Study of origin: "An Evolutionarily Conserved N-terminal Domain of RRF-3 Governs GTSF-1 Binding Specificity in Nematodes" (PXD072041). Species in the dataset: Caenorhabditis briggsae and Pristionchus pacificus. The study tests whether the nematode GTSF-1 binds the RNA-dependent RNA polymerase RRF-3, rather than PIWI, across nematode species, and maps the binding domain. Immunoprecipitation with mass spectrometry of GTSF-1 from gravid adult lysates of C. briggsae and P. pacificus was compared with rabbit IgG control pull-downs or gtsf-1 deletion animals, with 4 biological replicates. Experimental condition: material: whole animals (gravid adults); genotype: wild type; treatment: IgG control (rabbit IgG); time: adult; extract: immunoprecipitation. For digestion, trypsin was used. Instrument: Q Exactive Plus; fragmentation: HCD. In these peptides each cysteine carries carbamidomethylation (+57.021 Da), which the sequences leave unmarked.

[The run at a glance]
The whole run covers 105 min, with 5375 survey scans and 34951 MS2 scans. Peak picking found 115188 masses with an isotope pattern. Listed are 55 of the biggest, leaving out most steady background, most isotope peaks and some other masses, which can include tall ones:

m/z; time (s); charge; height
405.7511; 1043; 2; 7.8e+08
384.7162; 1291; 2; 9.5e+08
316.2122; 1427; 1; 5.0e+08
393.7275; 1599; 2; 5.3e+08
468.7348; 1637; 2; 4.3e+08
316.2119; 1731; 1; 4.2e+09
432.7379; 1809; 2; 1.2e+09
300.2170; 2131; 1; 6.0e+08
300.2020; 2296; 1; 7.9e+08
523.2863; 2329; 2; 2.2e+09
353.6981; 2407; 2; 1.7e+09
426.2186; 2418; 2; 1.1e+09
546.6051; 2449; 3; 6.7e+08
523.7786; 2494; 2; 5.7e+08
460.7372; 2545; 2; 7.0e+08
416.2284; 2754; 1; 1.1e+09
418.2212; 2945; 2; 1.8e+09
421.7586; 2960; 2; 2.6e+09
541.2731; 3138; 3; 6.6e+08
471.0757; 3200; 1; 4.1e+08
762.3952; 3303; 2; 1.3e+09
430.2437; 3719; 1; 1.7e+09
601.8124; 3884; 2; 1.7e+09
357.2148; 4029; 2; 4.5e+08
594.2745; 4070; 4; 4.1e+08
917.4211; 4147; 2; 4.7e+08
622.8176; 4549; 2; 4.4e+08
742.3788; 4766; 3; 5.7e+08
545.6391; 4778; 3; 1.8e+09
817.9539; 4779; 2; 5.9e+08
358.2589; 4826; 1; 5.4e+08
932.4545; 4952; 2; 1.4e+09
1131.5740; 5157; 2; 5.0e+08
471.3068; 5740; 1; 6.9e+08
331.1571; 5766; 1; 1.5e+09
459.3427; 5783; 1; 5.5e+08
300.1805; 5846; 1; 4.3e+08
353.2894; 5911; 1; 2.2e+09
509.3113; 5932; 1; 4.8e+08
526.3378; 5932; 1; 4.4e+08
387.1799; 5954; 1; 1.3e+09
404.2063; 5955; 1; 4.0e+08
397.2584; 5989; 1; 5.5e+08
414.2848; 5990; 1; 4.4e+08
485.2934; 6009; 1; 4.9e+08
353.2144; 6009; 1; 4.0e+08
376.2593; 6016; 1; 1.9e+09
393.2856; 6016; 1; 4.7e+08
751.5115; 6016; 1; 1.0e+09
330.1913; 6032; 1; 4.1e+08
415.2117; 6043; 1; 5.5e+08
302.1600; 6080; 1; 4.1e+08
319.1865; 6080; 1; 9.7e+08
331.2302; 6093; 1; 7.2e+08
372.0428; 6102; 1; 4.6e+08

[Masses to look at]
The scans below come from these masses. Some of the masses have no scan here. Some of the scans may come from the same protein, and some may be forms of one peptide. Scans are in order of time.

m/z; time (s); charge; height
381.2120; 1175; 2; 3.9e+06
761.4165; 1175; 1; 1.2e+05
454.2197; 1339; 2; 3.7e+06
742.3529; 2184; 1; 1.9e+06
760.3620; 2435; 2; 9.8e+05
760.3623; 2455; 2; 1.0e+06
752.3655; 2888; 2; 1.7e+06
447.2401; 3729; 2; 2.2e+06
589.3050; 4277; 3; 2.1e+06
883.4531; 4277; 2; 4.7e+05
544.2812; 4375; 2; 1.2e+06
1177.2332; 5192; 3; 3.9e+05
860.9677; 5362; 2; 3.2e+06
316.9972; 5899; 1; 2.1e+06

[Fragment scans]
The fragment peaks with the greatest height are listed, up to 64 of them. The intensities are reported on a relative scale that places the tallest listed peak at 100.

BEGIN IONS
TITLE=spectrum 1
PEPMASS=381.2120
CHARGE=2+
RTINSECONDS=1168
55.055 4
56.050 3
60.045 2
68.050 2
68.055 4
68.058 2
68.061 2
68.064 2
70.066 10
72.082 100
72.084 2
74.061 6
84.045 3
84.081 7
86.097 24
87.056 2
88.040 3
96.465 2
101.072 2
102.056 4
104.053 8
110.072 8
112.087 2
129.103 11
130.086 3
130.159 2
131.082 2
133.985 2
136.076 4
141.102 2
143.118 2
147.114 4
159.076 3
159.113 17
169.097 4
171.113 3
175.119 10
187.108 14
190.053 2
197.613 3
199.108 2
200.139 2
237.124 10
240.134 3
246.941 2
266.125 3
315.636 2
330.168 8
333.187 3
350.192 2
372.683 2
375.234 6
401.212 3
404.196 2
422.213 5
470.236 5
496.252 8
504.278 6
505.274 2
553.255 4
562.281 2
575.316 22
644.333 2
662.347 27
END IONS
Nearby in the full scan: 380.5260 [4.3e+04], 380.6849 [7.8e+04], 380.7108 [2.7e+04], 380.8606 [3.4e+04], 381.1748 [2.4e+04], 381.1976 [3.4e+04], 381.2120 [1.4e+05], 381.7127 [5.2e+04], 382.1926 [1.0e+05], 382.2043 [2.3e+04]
Annotated peaks:
| m/z | ion |
|---|---|
| 175.12 | y1 |
| 375.23 | y3 |
| 504.28 | y4 |
| 575.32 | y5 |
| 662.35 | y6 |
| 187.11 | b2 |
| 644.33 | y6-H2O |
| 169.10 | b2-H2O |
| 240.13 | b3-H2O |
| 159.11 | a2 |
| 131.08 | internal SA-CO |
| 159.08 | internal SA |
| 330.17 | internal ETV |
| 60.05 | immonium S |
| 72.08 | immonium V |
| 74.06 | immonium T |
| 84.05 | immonium E-H2O |
| 102.06 | immonium E |
| 112.09 | immonium R-NH3 |
Peptide call: VSAETVR
Conf.: firm
Source protein: Fibronectin type-III domain-containing protein (WBGene00107389, A0A8R1UDF7, Pristionchus pacificus)

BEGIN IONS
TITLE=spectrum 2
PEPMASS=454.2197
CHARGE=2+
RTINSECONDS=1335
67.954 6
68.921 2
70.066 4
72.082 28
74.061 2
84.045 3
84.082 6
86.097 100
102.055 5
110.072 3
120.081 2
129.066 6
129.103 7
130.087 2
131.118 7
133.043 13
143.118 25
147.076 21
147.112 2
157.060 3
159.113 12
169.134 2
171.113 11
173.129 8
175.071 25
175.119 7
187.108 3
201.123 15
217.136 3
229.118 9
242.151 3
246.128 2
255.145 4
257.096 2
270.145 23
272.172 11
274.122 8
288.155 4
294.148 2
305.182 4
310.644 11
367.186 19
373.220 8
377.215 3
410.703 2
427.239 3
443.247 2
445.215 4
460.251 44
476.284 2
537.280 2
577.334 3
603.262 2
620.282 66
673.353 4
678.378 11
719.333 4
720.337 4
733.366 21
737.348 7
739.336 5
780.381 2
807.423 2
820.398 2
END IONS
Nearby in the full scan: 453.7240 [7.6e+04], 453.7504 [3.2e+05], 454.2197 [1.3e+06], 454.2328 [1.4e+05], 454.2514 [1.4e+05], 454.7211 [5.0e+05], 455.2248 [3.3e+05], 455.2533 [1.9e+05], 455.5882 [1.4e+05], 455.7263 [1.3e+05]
Annotated peaks:
| m/z | ion |
|---|---|
| 175.12 | y1 |
| 272.17 | y2 |
| 373.22 | y3 |
| 460.25 | y4 |
| 620.28 | y5 |
| 310.64 | y5++ |
| 733.37 | y6 |
| 367.19 | y6++ |
| 820.40 | y7 |
| 410.70 | y7++ |
| 175.07 | b2 |
| 288.16 | b3 |
| 255.15 | y2-NH3 |
| 157.06 | b2-H2O |
| 270.15 | b3-H2O |
| 147.08 | a2 |
| 445.22 | precursor-H2O++ |
| 173.13 | internal SL-CO |
| 201.12 | internal SL |
| 246.13 | internal LC-CO |
| 274.12 | internal LC |
| 70.07 | immonium P |
| 74.06 | immonium T |
| 86.10 | immonium L/I |
| 133.04 | immonium C(cam) |
Peptide call: SSLCSTPR
Conf.: firm
Source protein: Fibronectin type-III domain-containing protein (WBGene00107389, A0A8R1UDF7, Pristionchus pacificus)

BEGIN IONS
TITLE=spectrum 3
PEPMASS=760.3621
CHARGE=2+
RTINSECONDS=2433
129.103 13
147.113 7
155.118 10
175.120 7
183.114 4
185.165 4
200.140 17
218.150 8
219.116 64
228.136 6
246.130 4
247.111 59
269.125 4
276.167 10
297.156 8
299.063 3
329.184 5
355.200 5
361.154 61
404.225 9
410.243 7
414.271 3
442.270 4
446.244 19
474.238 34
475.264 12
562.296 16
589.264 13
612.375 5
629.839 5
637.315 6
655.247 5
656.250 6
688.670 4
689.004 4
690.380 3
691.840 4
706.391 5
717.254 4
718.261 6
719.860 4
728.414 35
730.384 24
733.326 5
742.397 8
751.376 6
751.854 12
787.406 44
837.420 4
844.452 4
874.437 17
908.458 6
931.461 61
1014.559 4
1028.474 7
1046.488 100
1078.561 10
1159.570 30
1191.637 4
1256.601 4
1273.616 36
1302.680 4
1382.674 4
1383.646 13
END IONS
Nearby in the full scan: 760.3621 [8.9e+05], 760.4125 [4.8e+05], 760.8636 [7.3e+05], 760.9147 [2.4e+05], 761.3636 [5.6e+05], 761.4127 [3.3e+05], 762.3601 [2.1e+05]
Annotated peaks:
| m/z | ion |
|---|---|
| 175.12 | y1 |
| 276.17 | y2 |
| 404.23 | y3 |
| 475.26 | y4 |
| 562.30 | y5 |
| 730.38 | y7 |
| 787.41 | y8 |
| 874.44 | y9 |
| 931.46 | y10 |
| 1046.49 | y11 |
| 1159.57 | y12 |
| 1273.62 | y13 |
| 637.32 | y13++ |
| 247.11 | b2 |
| 361.15 | b3 |
| 474.24 | b4 |
| 589.26 | b5 |
| 733.33 | b7 |
| 1028.47 | y11-H2O |
| 183.11 | b2-CH4SO |
| 297.16 | b3-CH4SO |
| 410.24 | b4-CH4SO |
| 219.12 | a2 |
| 446.24 | a4 |
| 751.85 | precursor-NH3++ |
| 200.14 | internal NI-CO |
| 228.14 | internal NI |
Peptide call: M(ox)VNIDGSGPASAQTR
Conf.: firm
Source protein: Fibronectin type-III domain-containing protein (WBGene00107389, A0A8R1UDF7, Pristionchus pacificus)

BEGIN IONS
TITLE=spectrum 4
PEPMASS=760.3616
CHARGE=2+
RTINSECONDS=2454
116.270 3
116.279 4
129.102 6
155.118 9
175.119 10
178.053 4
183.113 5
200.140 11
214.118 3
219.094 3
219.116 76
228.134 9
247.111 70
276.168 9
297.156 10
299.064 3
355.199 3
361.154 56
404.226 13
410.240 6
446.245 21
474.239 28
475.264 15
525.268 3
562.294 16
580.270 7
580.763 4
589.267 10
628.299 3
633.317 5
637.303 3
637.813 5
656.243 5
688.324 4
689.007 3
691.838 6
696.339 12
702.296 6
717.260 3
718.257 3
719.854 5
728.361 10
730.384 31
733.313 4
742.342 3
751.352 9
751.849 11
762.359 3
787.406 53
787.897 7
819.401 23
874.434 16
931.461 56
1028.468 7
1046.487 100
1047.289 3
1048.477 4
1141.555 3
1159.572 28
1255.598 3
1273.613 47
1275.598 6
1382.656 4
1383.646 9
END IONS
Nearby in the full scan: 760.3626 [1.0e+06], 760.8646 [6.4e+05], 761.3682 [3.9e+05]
The same precursor as scan 3 and at about the same time. Shared peaks include scan 3's y5, y7, y8, y9, y10, y11, y12 and y13.
Annotated peaks:
| m/z | ion |
|---|---|
| 175.12 | y1 |
| 276.17 | y2 |
| 404.23 | y3 |
| 475.26 | y4 |
| 562.29 | y5 |
| 730.38 | y7 |
| 787.41 | y8 |
| 874.43 | y9 |
| 931.46 | y10 |
| 1046.49 | y11 |
| 1159.57 | y12 |
| 1273.61 | y13 |
| 247.11 | b2 |
| 361.15 | b3 |
| 474.24 | b4 |
| 589.27 | b5 |
| 733.31 | b7 |
| 1028.47 | y11-H2O |
| 1141.56 | y12-H2O |
| 1255.60 | y13-H2O |
| 628.30 | y13-H2O++ |
| 183.11 | b2-CH4SO |
| 297.16 | b3-CH4SO |
| 410.24 | b4-CH4SO |
| 525.27 | b5-CH4SO |
| 219.12 | a2 |
| 446.25 | a4 |
| 728.36 | precursor-CH4SO++ |
| 751.35 | precursor-H2O++ |
| 751.85 | precursor-NH3++ |
| 200.14 | internal NI-CO |
| 214.12 | internal VN |
| 228.13 | internal NI |
Peptide call: M(ox)VNIDGSGPASAQTR
Conf.: firm
Source protein: Fibronectin type-III domain-containing protein (WBGene00107389, A0A8R1UDF7, Pristionchus pacificus)

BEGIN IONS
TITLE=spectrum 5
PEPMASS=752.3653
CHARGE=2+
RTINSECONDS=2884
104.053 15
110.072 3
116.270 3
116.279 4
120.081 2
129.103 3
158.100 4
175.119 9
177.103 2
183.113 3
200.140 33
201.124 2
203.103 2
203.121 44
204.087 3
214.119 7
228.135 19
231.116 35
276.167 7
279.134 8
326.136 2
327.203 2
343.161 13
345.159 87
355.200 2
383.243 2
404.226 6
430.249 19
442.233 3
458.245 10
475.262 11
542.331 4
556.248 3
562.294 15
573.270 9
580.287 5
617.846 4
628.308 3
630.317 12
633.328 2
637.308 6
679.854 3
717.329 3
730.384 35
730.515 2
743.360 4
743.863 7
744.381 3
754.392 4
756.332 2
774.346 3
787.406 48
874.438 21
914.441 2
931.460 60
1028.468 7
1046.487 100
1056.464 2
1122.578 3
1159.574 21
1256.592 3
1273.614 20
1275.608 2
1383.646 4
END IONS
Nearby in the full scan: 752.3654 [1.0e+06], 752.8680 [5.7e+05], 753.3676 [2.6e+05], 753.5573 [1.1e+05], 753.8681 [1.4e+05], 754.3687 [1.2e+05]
Against scan 4, this peptide measures about 15.99 Da lighter. Shared peaks include scan 4's y5, y7, y8, y9, y10, y11, y12 and y13. Shifted by that mass: that scan's b2 to 231.12, b3 to 345.16, b4 to 458.25, b5 to 573.27, b7 to 717.33.
Annotated peaks:
| m/z | ion |
|---|---|
| 175.12 | y1 |
| 276.17 | y2 |
| 404.23 | y3 |
| 475.26 | y4 |
| 562.29 | y5 |
| 633.33 | y6 |
| 730.38 | y7 |
| 787.41 | y8 |
| 874.44 | y9 |
| 931.46 | y10 |
| 1046.49 | y11 |
| 1159.57 | y12 |
| 580.29 | y12++ |
| 1273.61 | y13 |
| 637.31 | y13++ |
| 231.12 | b2 |
| 345.16 | b3 |
| 458.25 | b4 |
| 573.27 | b5 |
| 717.33 | b7 |
| 774.35 | b8 |
| 914.44 | y10-NH3 |
| 1028.47 | y11-H2O |
| 1256.59 | y13-NH3 |
| 628.31 | y13-H2O++ |
| 556.25 | b5-NH3 |
| 756.33 | b8-H2O |
| 203.12 | a2 |
| 430.25 | a4 |
| 743.36 | precursor-H2O++ |
| 200.14 | internal NI-CO |
| 214.12 | internal VN |
| 228.14 | internal NI |
| 327.20 | internal VNI |
| 343.16 | internal NID |
| 442.23 | internal VNID |
| 104.05 | immonium M |
| 743.86 | precursor-H2O++ isotope |
Peptide call: MVNIDGSGPASAQTR
Conf.: firm
Source protein: Fibronectin type-III domain-containing protein (WBGene00107389, A0A8R1UDF7, Pristionchus pacificus)

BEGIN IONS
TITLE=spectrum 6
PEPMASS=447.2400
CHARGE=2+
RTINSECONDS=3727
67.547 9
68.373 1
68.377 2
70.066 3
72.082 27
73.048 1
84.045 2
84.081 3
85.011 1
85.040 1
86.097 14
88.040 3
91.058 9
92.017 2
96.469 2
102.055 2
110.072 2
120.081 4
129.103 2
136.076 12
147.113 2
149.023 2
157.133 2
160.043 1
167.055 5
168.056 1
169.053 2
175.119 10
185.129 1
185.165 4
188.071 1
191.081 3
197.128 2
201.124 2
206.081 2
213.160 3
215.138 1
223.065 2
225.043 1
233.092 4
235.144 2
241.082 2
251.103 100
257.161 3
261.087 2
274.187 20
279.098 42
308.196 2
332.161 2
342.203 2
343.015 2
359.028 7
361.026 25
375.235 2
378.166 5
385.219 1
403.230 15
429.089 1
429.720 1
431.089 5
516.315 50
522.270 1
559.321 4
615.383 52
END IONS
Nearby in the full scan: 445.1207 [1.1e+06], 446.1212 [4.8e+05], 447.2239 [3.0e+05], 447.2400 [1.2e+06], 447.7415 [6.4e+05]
Annotated peaks:
| m/z | ion |
|---|---|
| 175.12 | y1 |
| 274.19 | y2 |
| 403.23 | y3 |
| 516.32 | y4 |
| 615.38 | y5 |
| 308.20 | y5++ |
| 279.10 | b2 |
| 378.17 | b3 |
| 257.16 | y2-NH3 |
| 385.22 | y3-H2O |
| 261.09 | b2-H2O |
| 88.04 | a1 |
| 251.10 | a2 |
| 185.17 | internal VL-CO |
| 213.16 | internal VL |
| 342.20 | internal VLE |
| 72.08 | immonium V |
| 84.05 | immonium E-H2O |
| 86.10 | immonium L/I |
| 102.06 | immonium E |
| 136.08 | immonium Y |
Peptide call: DYVLEVR
Conf.: firm
Source protein: Fibronectin type-III domain-containing protein (WBGene00107389, A0A8R1UDF7, Pristionchus pacificus)

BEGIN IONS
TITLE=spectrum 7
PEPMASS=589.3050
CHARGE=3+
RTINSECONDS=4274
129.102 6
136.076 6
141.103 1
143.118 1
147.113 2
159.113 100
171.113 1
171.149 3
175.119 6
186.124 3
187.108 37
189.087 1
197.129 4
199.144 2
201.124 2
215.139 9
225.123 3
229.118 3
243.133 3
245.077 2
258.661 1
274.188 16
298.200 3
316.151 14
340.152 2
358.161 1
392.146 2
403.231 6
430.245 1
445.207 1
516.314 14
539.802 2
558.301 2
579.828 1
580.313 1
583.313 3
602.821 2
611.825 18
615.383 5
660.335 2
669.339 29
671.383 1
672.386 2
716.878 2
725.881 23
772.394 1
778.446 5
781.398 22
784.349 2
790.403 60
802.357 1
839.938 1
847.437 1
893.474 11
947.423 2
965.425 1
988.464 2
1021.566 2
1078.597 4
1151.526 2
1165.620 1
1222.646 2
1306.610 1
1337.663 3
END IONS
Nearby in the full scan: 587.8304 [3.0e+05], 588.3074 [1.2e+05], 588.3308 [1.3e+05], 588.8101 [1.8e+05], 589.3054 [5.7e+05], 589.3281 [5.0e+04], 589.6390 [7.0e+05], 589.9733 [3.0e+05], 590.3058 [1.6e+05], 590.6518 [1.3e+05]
Against scan 6, this peptide measures about 872.43 Da heavier. The peaks in common include that scan's y1, y2, y3, y4 and y5. Moved by the same mass: scan 6's b2 to 1151.53 (b11 here).
Annotated peaks:
| m/z | ion |
|---|---|
| 175.12 | y1 |
| 274.19 | y2 |
| 403.23 | y3 |
| 516.31 | y4 |
| 258.66 | y4++ |
| 615.38 | y5 |
| 778.45 | y6 |
| 893.47 | y7 |
| 1021.57 | y8 |
| 1078.60 | y9 |
| 539.80 | y9++ |
| 1165.62 | y10 |
| 583.31 | y10++ |
| 1222.65 | y11 |
| 611.83 | y11++ |
| 1337.66 | y12 |
| 669.34 | y12++ |
| 725.88 | y13++ |
| 790.40 | y14++ |
| 839.94 | y15++ |
| 187.11 | b2 |
| 316.15 | b3 |
| 988.46 | b10 |
| 1151.53 | b11 |
| 602.82 | y11-H2O++ |
| 660.34 | y12-H2O++ |
| 716.88 | y13-H2O++ |
| 781.40 | y14-H2O++ |
| 159.11 | a2 |
| 186.12 | internal GK |
| 201.12 | internal VE-CO |
| 215.14 | internal EI-CO |
| 225.12 | internal EI-H2O |
| 229.12 | internal VE |
| 243.13 | internal EI |
| 340.15 | internal EID-H2O |
| 358.16 | internal EID |
| 136.08 | immonium Y |
Peptide call: SVEIDGSGKDYVLEVR
Conf.: firm
Source protein: Fibronectin type-III domain-containing protein (WBGene00107389, A0A8R1UDF7, Pristionchus pacificus)

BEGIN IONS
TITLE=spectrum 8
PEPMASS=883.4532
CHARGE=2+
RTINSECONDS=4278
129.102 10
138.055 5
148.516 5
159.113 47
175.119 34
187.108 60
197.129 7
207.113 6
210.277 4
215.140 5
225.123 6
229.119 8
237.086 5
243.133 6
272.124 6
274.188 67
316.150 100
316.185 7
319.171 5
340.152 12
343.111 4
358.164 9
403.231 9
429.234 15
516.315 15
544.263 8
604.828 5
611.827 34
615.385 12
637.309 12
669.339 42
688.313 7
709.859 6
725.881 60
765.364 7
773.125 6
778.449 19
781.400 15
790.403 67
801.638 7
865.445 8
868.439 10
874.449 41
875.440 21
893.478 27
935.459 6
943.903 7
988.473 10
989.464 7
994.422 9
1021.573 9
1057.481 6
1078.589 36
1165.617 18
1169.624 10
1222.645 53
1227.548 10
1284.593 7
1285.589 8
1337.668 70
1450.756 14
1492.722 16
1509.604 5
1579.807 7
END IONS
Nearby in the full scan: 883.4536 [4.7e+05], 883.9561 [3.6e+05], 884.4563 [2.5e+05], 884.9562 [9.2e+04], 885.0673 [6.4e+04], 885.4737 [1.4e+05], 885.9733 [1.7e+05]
Same neutral mass as scan 7, at another charge and at about the same time. The peaks in common include that scan's y9, y10, y11, y11++, y12, y12++, y13++ and y14++.
Annotated peaks:
| m/z | ion |
|---|---|
| 175.12 | y1 |
| 274.19 | y2 |
| 403.23 | y3 |
| 516.32 | y4 |
| 615.39 | y5 |
| 778.45 | y6 |
| 893.48 | y7 |
| 1021.57 | y8 |
| 1078.59 | y9 |
| 1165.62 | y10 |
| 1222.65 | y11 |
| 611.83 | y11++ |
| 1337.67 | y12 |
| 669.34 | y12++ |
| 1450.76 | y13 |
| 725.88 | y13++ |
| 1579.81 | y14 |
| 790.40 | y14++ |
| 187.11 | b2 |
| 316.15 | b3 |
| 429.23 | b4 |
| 544.26 | b5 |
| 688.31 | b7 |
| 1492.72 | b14 |
| 781.40 | y14-H2O++ |
| 159.11 | a2 |
| 874.45 | precursor-H2O++ |
| 215.14 | internal EI-CO |
| 225.12 | internal EI-H2O |
| 229.12 | internal VE |
| 243.13 | internal EI |
| 340.15 | internal EID-H2O |
| 358.16 | internal EID |
Peptide call: SVEIDGSGKDYVLEVR
Conf.: firm
Source protein: Fibronectin type-III domain-containing protein (WBGene00107389, A0A8R1UDF7, Pristionchus pacificus)

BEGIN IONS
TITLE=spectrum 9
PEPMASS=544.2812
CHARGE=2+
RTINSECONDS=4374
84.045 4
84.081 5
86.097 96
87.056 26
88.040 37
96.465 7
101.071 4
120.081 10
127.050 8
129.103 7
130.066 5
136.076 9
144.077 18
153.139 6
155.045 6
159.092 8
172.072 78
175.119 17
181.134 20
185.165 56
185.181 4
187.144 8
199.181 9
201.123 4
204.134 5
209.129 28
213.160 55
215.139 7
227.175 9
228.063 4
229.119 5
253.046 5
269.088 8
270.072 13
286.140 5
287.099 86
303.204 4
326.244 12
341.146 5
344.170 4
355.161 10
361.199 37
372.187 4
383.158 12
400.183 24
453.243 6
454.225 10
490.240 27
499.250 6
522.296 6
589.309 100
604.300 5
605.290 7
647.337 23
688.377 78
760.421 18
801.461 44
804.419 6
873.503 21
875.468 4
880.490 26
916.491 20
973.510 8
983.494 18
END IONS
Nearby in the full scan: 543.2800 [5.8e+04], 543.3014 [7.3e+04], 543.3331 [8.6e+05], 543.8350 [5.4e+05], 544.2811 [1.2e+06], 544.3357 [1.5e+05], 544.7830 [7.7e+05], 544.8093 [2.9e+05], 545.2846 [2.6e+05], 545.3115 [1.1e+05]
Annotated peaks:
| m/z | ion |
|---|---|
| 175.12 | y1 |
| 361.20 | y2 |
| 490.24 | y3 |
| 589.31 | y4 |
| 688.38 | y5 |
| 801.46 | y6 |
| 916.49 | y7 |
| 973.51 | y8 |
| 172.07 | b2 |
| 287.10 | b3 |
| 400.18 | b4 |
| 499.25 | b5 |
| 344.17 | y2-NH3 |
| 155.05 | b2-NH3 |
| 269.09 | b3-H2O |
| 270.07 | b3-NH3 |
| 383.16 | b4-NH3 |
| 87.06 | a1 |
| 144.08 | a2 |
| 372.19 | a4 |
| 201.12 | internal DL-CO |
| 229.12 | internal DL |
| 286.14 | internal GDL |
| 84.05 | immonium E-H2O |
| 86.10 | immonium L/I |
| 88.04 | immonium D |
| 159.09 | immonium W |
Peptide call: NGDLVVEWR
Conf.: firm
Source protein: Fibronectin type-III domain-containing protein (WBGene00107389, A0A8R1UDF7, Pristionchus pacificus)
Looks chimeric with: LVLLGESAVGK/2 at m/z 543.33, with y2 204.13, b2 213.16, y3 303.20, b3 326.24, y7 647.34, y8 760.42, y9 873.50

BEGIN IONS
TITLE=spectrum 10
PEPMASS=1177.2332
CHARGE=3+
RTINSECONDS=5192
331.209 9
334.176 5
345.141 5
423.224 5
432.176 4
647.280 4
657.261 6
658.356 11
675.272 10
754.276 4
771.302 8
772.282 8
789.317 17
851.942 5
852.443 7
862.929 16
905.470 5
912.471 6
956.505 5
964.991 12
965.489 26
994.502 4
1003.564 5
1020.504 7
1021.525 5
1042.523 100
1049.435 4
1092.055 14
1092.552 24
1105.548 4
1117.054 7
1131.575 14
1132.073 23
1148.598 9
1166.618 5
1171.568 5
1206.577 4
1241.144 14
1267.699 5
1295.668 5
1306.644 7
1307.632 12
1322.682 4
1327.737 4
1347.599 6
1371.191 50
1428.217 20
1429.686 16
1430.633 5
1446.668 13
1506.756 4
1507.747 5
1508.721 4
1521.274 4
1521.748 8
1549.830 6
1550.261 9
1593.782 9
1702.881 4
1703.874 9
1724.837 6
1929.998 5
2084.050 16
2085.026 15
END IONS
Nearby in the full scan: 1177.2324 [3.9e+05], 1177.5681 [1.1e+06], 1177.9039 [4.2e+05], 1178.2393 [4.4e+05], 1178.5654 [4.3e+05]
Annotated peaks:
| m/z | ion |
|---|---|
| 1003.56 | y9 |
| 1166.62 | y10 |
| 1295.67 | y11 |
| 1724.84 | y15 |
| 862.93 | y15++ |
| 912.47 | y16++ |
| 2084.05 | y18 |
| 1042.52 | y18++ |
| 1092.06 | y19++ |
| 1148.60 | y20++ |
| 1241.14 | y22++ |
| 1322.68 | y23++ |
| 1371.19 | y24++ |
| 1428.22 | y25++ |
| 1521.27 | y26++ |
| 345.14 | b3 |
| 432.18 | b4 |
| 675.27 | b6 |
| 789.32 | b7 |
| 1049.44 | b9 |
| 1347.60 | b12 |
| 1446.67 | b13 |
| 657.26 | b6-H2O |
| 771.30 | b7-H2O |
| 772.28 | b7-NH3 |
| 647.28 | a6 |
| 1171.57 | precursor-NH3+++ |
| 658.36 | internal PYGQLV |
| 1092.55 | y19++ isotope |
Peptide call: TDQSGWNPYGQLVPYVGDEKEYSQTLTGLQR
Conf.: firm
Source protein: Fibronectin type-III domain-containing protein (WBGene00107389, A0A8R1UDF7, Pristionchus pacificus)

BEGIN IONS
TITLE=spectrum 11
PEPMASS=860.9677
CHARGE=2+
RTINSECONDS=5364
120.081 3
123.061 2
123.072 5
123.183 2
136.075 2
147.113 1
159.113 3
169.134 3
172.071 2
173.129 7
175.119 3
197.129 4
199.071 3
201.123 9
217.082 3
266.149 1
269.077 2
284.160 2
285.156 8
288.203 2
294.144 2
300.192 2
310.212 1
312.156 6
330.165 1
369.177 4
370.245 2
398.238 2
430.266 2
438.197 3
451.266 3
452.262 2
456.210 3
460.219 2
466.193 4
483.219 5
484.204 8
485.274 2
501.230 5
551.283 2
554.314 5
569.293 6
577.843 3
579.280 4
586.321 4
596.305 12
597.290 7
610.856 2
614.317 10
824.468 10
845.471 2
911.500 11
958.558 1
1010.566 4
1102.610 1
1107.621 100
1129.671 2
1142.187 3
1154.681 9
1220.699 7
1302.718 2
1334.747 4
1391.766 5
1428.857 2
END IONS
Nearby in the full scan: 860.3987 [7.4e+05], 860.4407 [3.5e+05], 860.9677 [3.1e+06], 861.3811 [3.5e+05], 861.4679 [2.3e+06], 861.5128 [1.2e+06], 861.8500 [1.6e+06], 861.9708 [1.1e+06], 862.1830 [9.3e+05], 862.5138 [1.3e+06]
Annotated peaks:
| m/z | ion |
|---|---|
| 175.12 | y1 |
| 288.20 | y2 |
| 451.27 | y3 |
| 824.47 | y6 |
| 911.50 | y7 |
| 1010.57 | y8 |
| 554.31 | y9++ |
| 1220.70 | y10 |
| 610.86 | y10++ |
| 1334.75 | y11 |
| 1391.77 | y12 |
| 217.08 | b2 |
| 330.17 | b3 |
| 501.23 | b5 |
| 614.32 | b6 |
| 199.07 | b2-H2O |
| 312.16 | b3-H2O |
| 369.18 | b4-H2O |
| 483.22 | b5-H2O |
| 484.20 | b5-NH3 |
| 596.31 | b6-H2O |
| 597.29 | b6-NH3 |
| 586.32 | a6 |
| 169.13 | internal PV-CO |
| 172.07 | internal GN |
| 197.13 | internal PV |
| 266.15 | internal PVS-H2O |
| 284.16 | internal PVS |
| 285.16 | internal LGN |
| 310.21 | internal LPV |
| 398.24 | internal LGNL |
| 136.08 | immonium Y |
Peptide call: ESLGNLPVSPLYYIR
Conf.: firm
Source protein: Fibronectin type-III domain-containing protein (WBGene00107389, A0A8R1UDF7, Pristionchus pacificus)
Looks chimeric with: TVVPVIGGHAGITIIPVLSQVTPSVK/3 at m/z 861.51, with y1 147.11, b2 201.12, b3 300.19, y4 430.27, y8 845.47, y9 958.56, y11 1154.68, b15 1428.86

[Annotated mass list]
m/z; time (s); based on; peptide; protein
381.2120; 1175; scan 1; VSAETVR; Fibronectin type-III domain-containing protein (A0A8R1UDF7)
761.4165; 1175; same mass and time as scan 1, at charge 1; VSAETVR; Fibronectin type-III domain-containing protein (A0A8R1UDF7)
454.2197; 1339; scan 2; SSLCSTPR; Fibronectin type-III domain-containing protein (A0A8R1UDF7)
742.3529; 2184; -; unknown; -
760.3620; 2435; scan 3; M(ox)VNIDGSGPASAQTR; Fibronectin type-III domain-containing protein (A0A8R1UDF7)
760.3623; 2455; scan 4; M(ox)VNIDGSGPASAQTR; Fibronectin type-III domain-containing protein (A0A8R1UDF7)
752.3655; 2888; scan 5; MVNIDGSGPASAQTR; Fibronectin type-III domain-containing protein (A0A8R1UDF7)
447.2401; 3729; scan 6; DYVLEVR; Fibronectin type-III domain-containing protein (A0A8R1UDF7)
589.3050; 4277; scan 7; SVEIDGSGKDYVLEVR; Fibronectin type-III domain-containing protein (A0A8R1UDF7)
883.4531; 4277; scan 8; SVEIDGSGKDYVLEVR; Fibronectin type-III domain-containing protein (A0A8R1UDF7)
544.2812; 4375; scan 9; NGDLVVEWR; Fibronectin type-III domain-containing protein (A0A8R1UDF7)
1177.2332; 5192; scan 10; TDQSGWNPYGQLVPYVGDEKEYSQTLTGLQR; Fibronectin type-III domain-containing protein (A0A8R1UDF7)
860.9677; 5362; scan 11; ESLGNLPVSPLYYIR; Fibronectin type-III domain-containing protein (A0A8R1UDF7)
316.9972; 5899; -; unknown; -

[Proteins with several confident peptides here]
- Scans 1, 2, 3, 4, 5, 6, 7, 8, 9, 10 and 11: 8 peptides of Fibronectin type-III domain-containing protein (WBGene00107389, A0A8R1UDF7, Pristionchus pacificus). These scans cover residues 607-621, 658-664, 731-761, 768-775, 780-788 and 805-835 of its 4352 residues.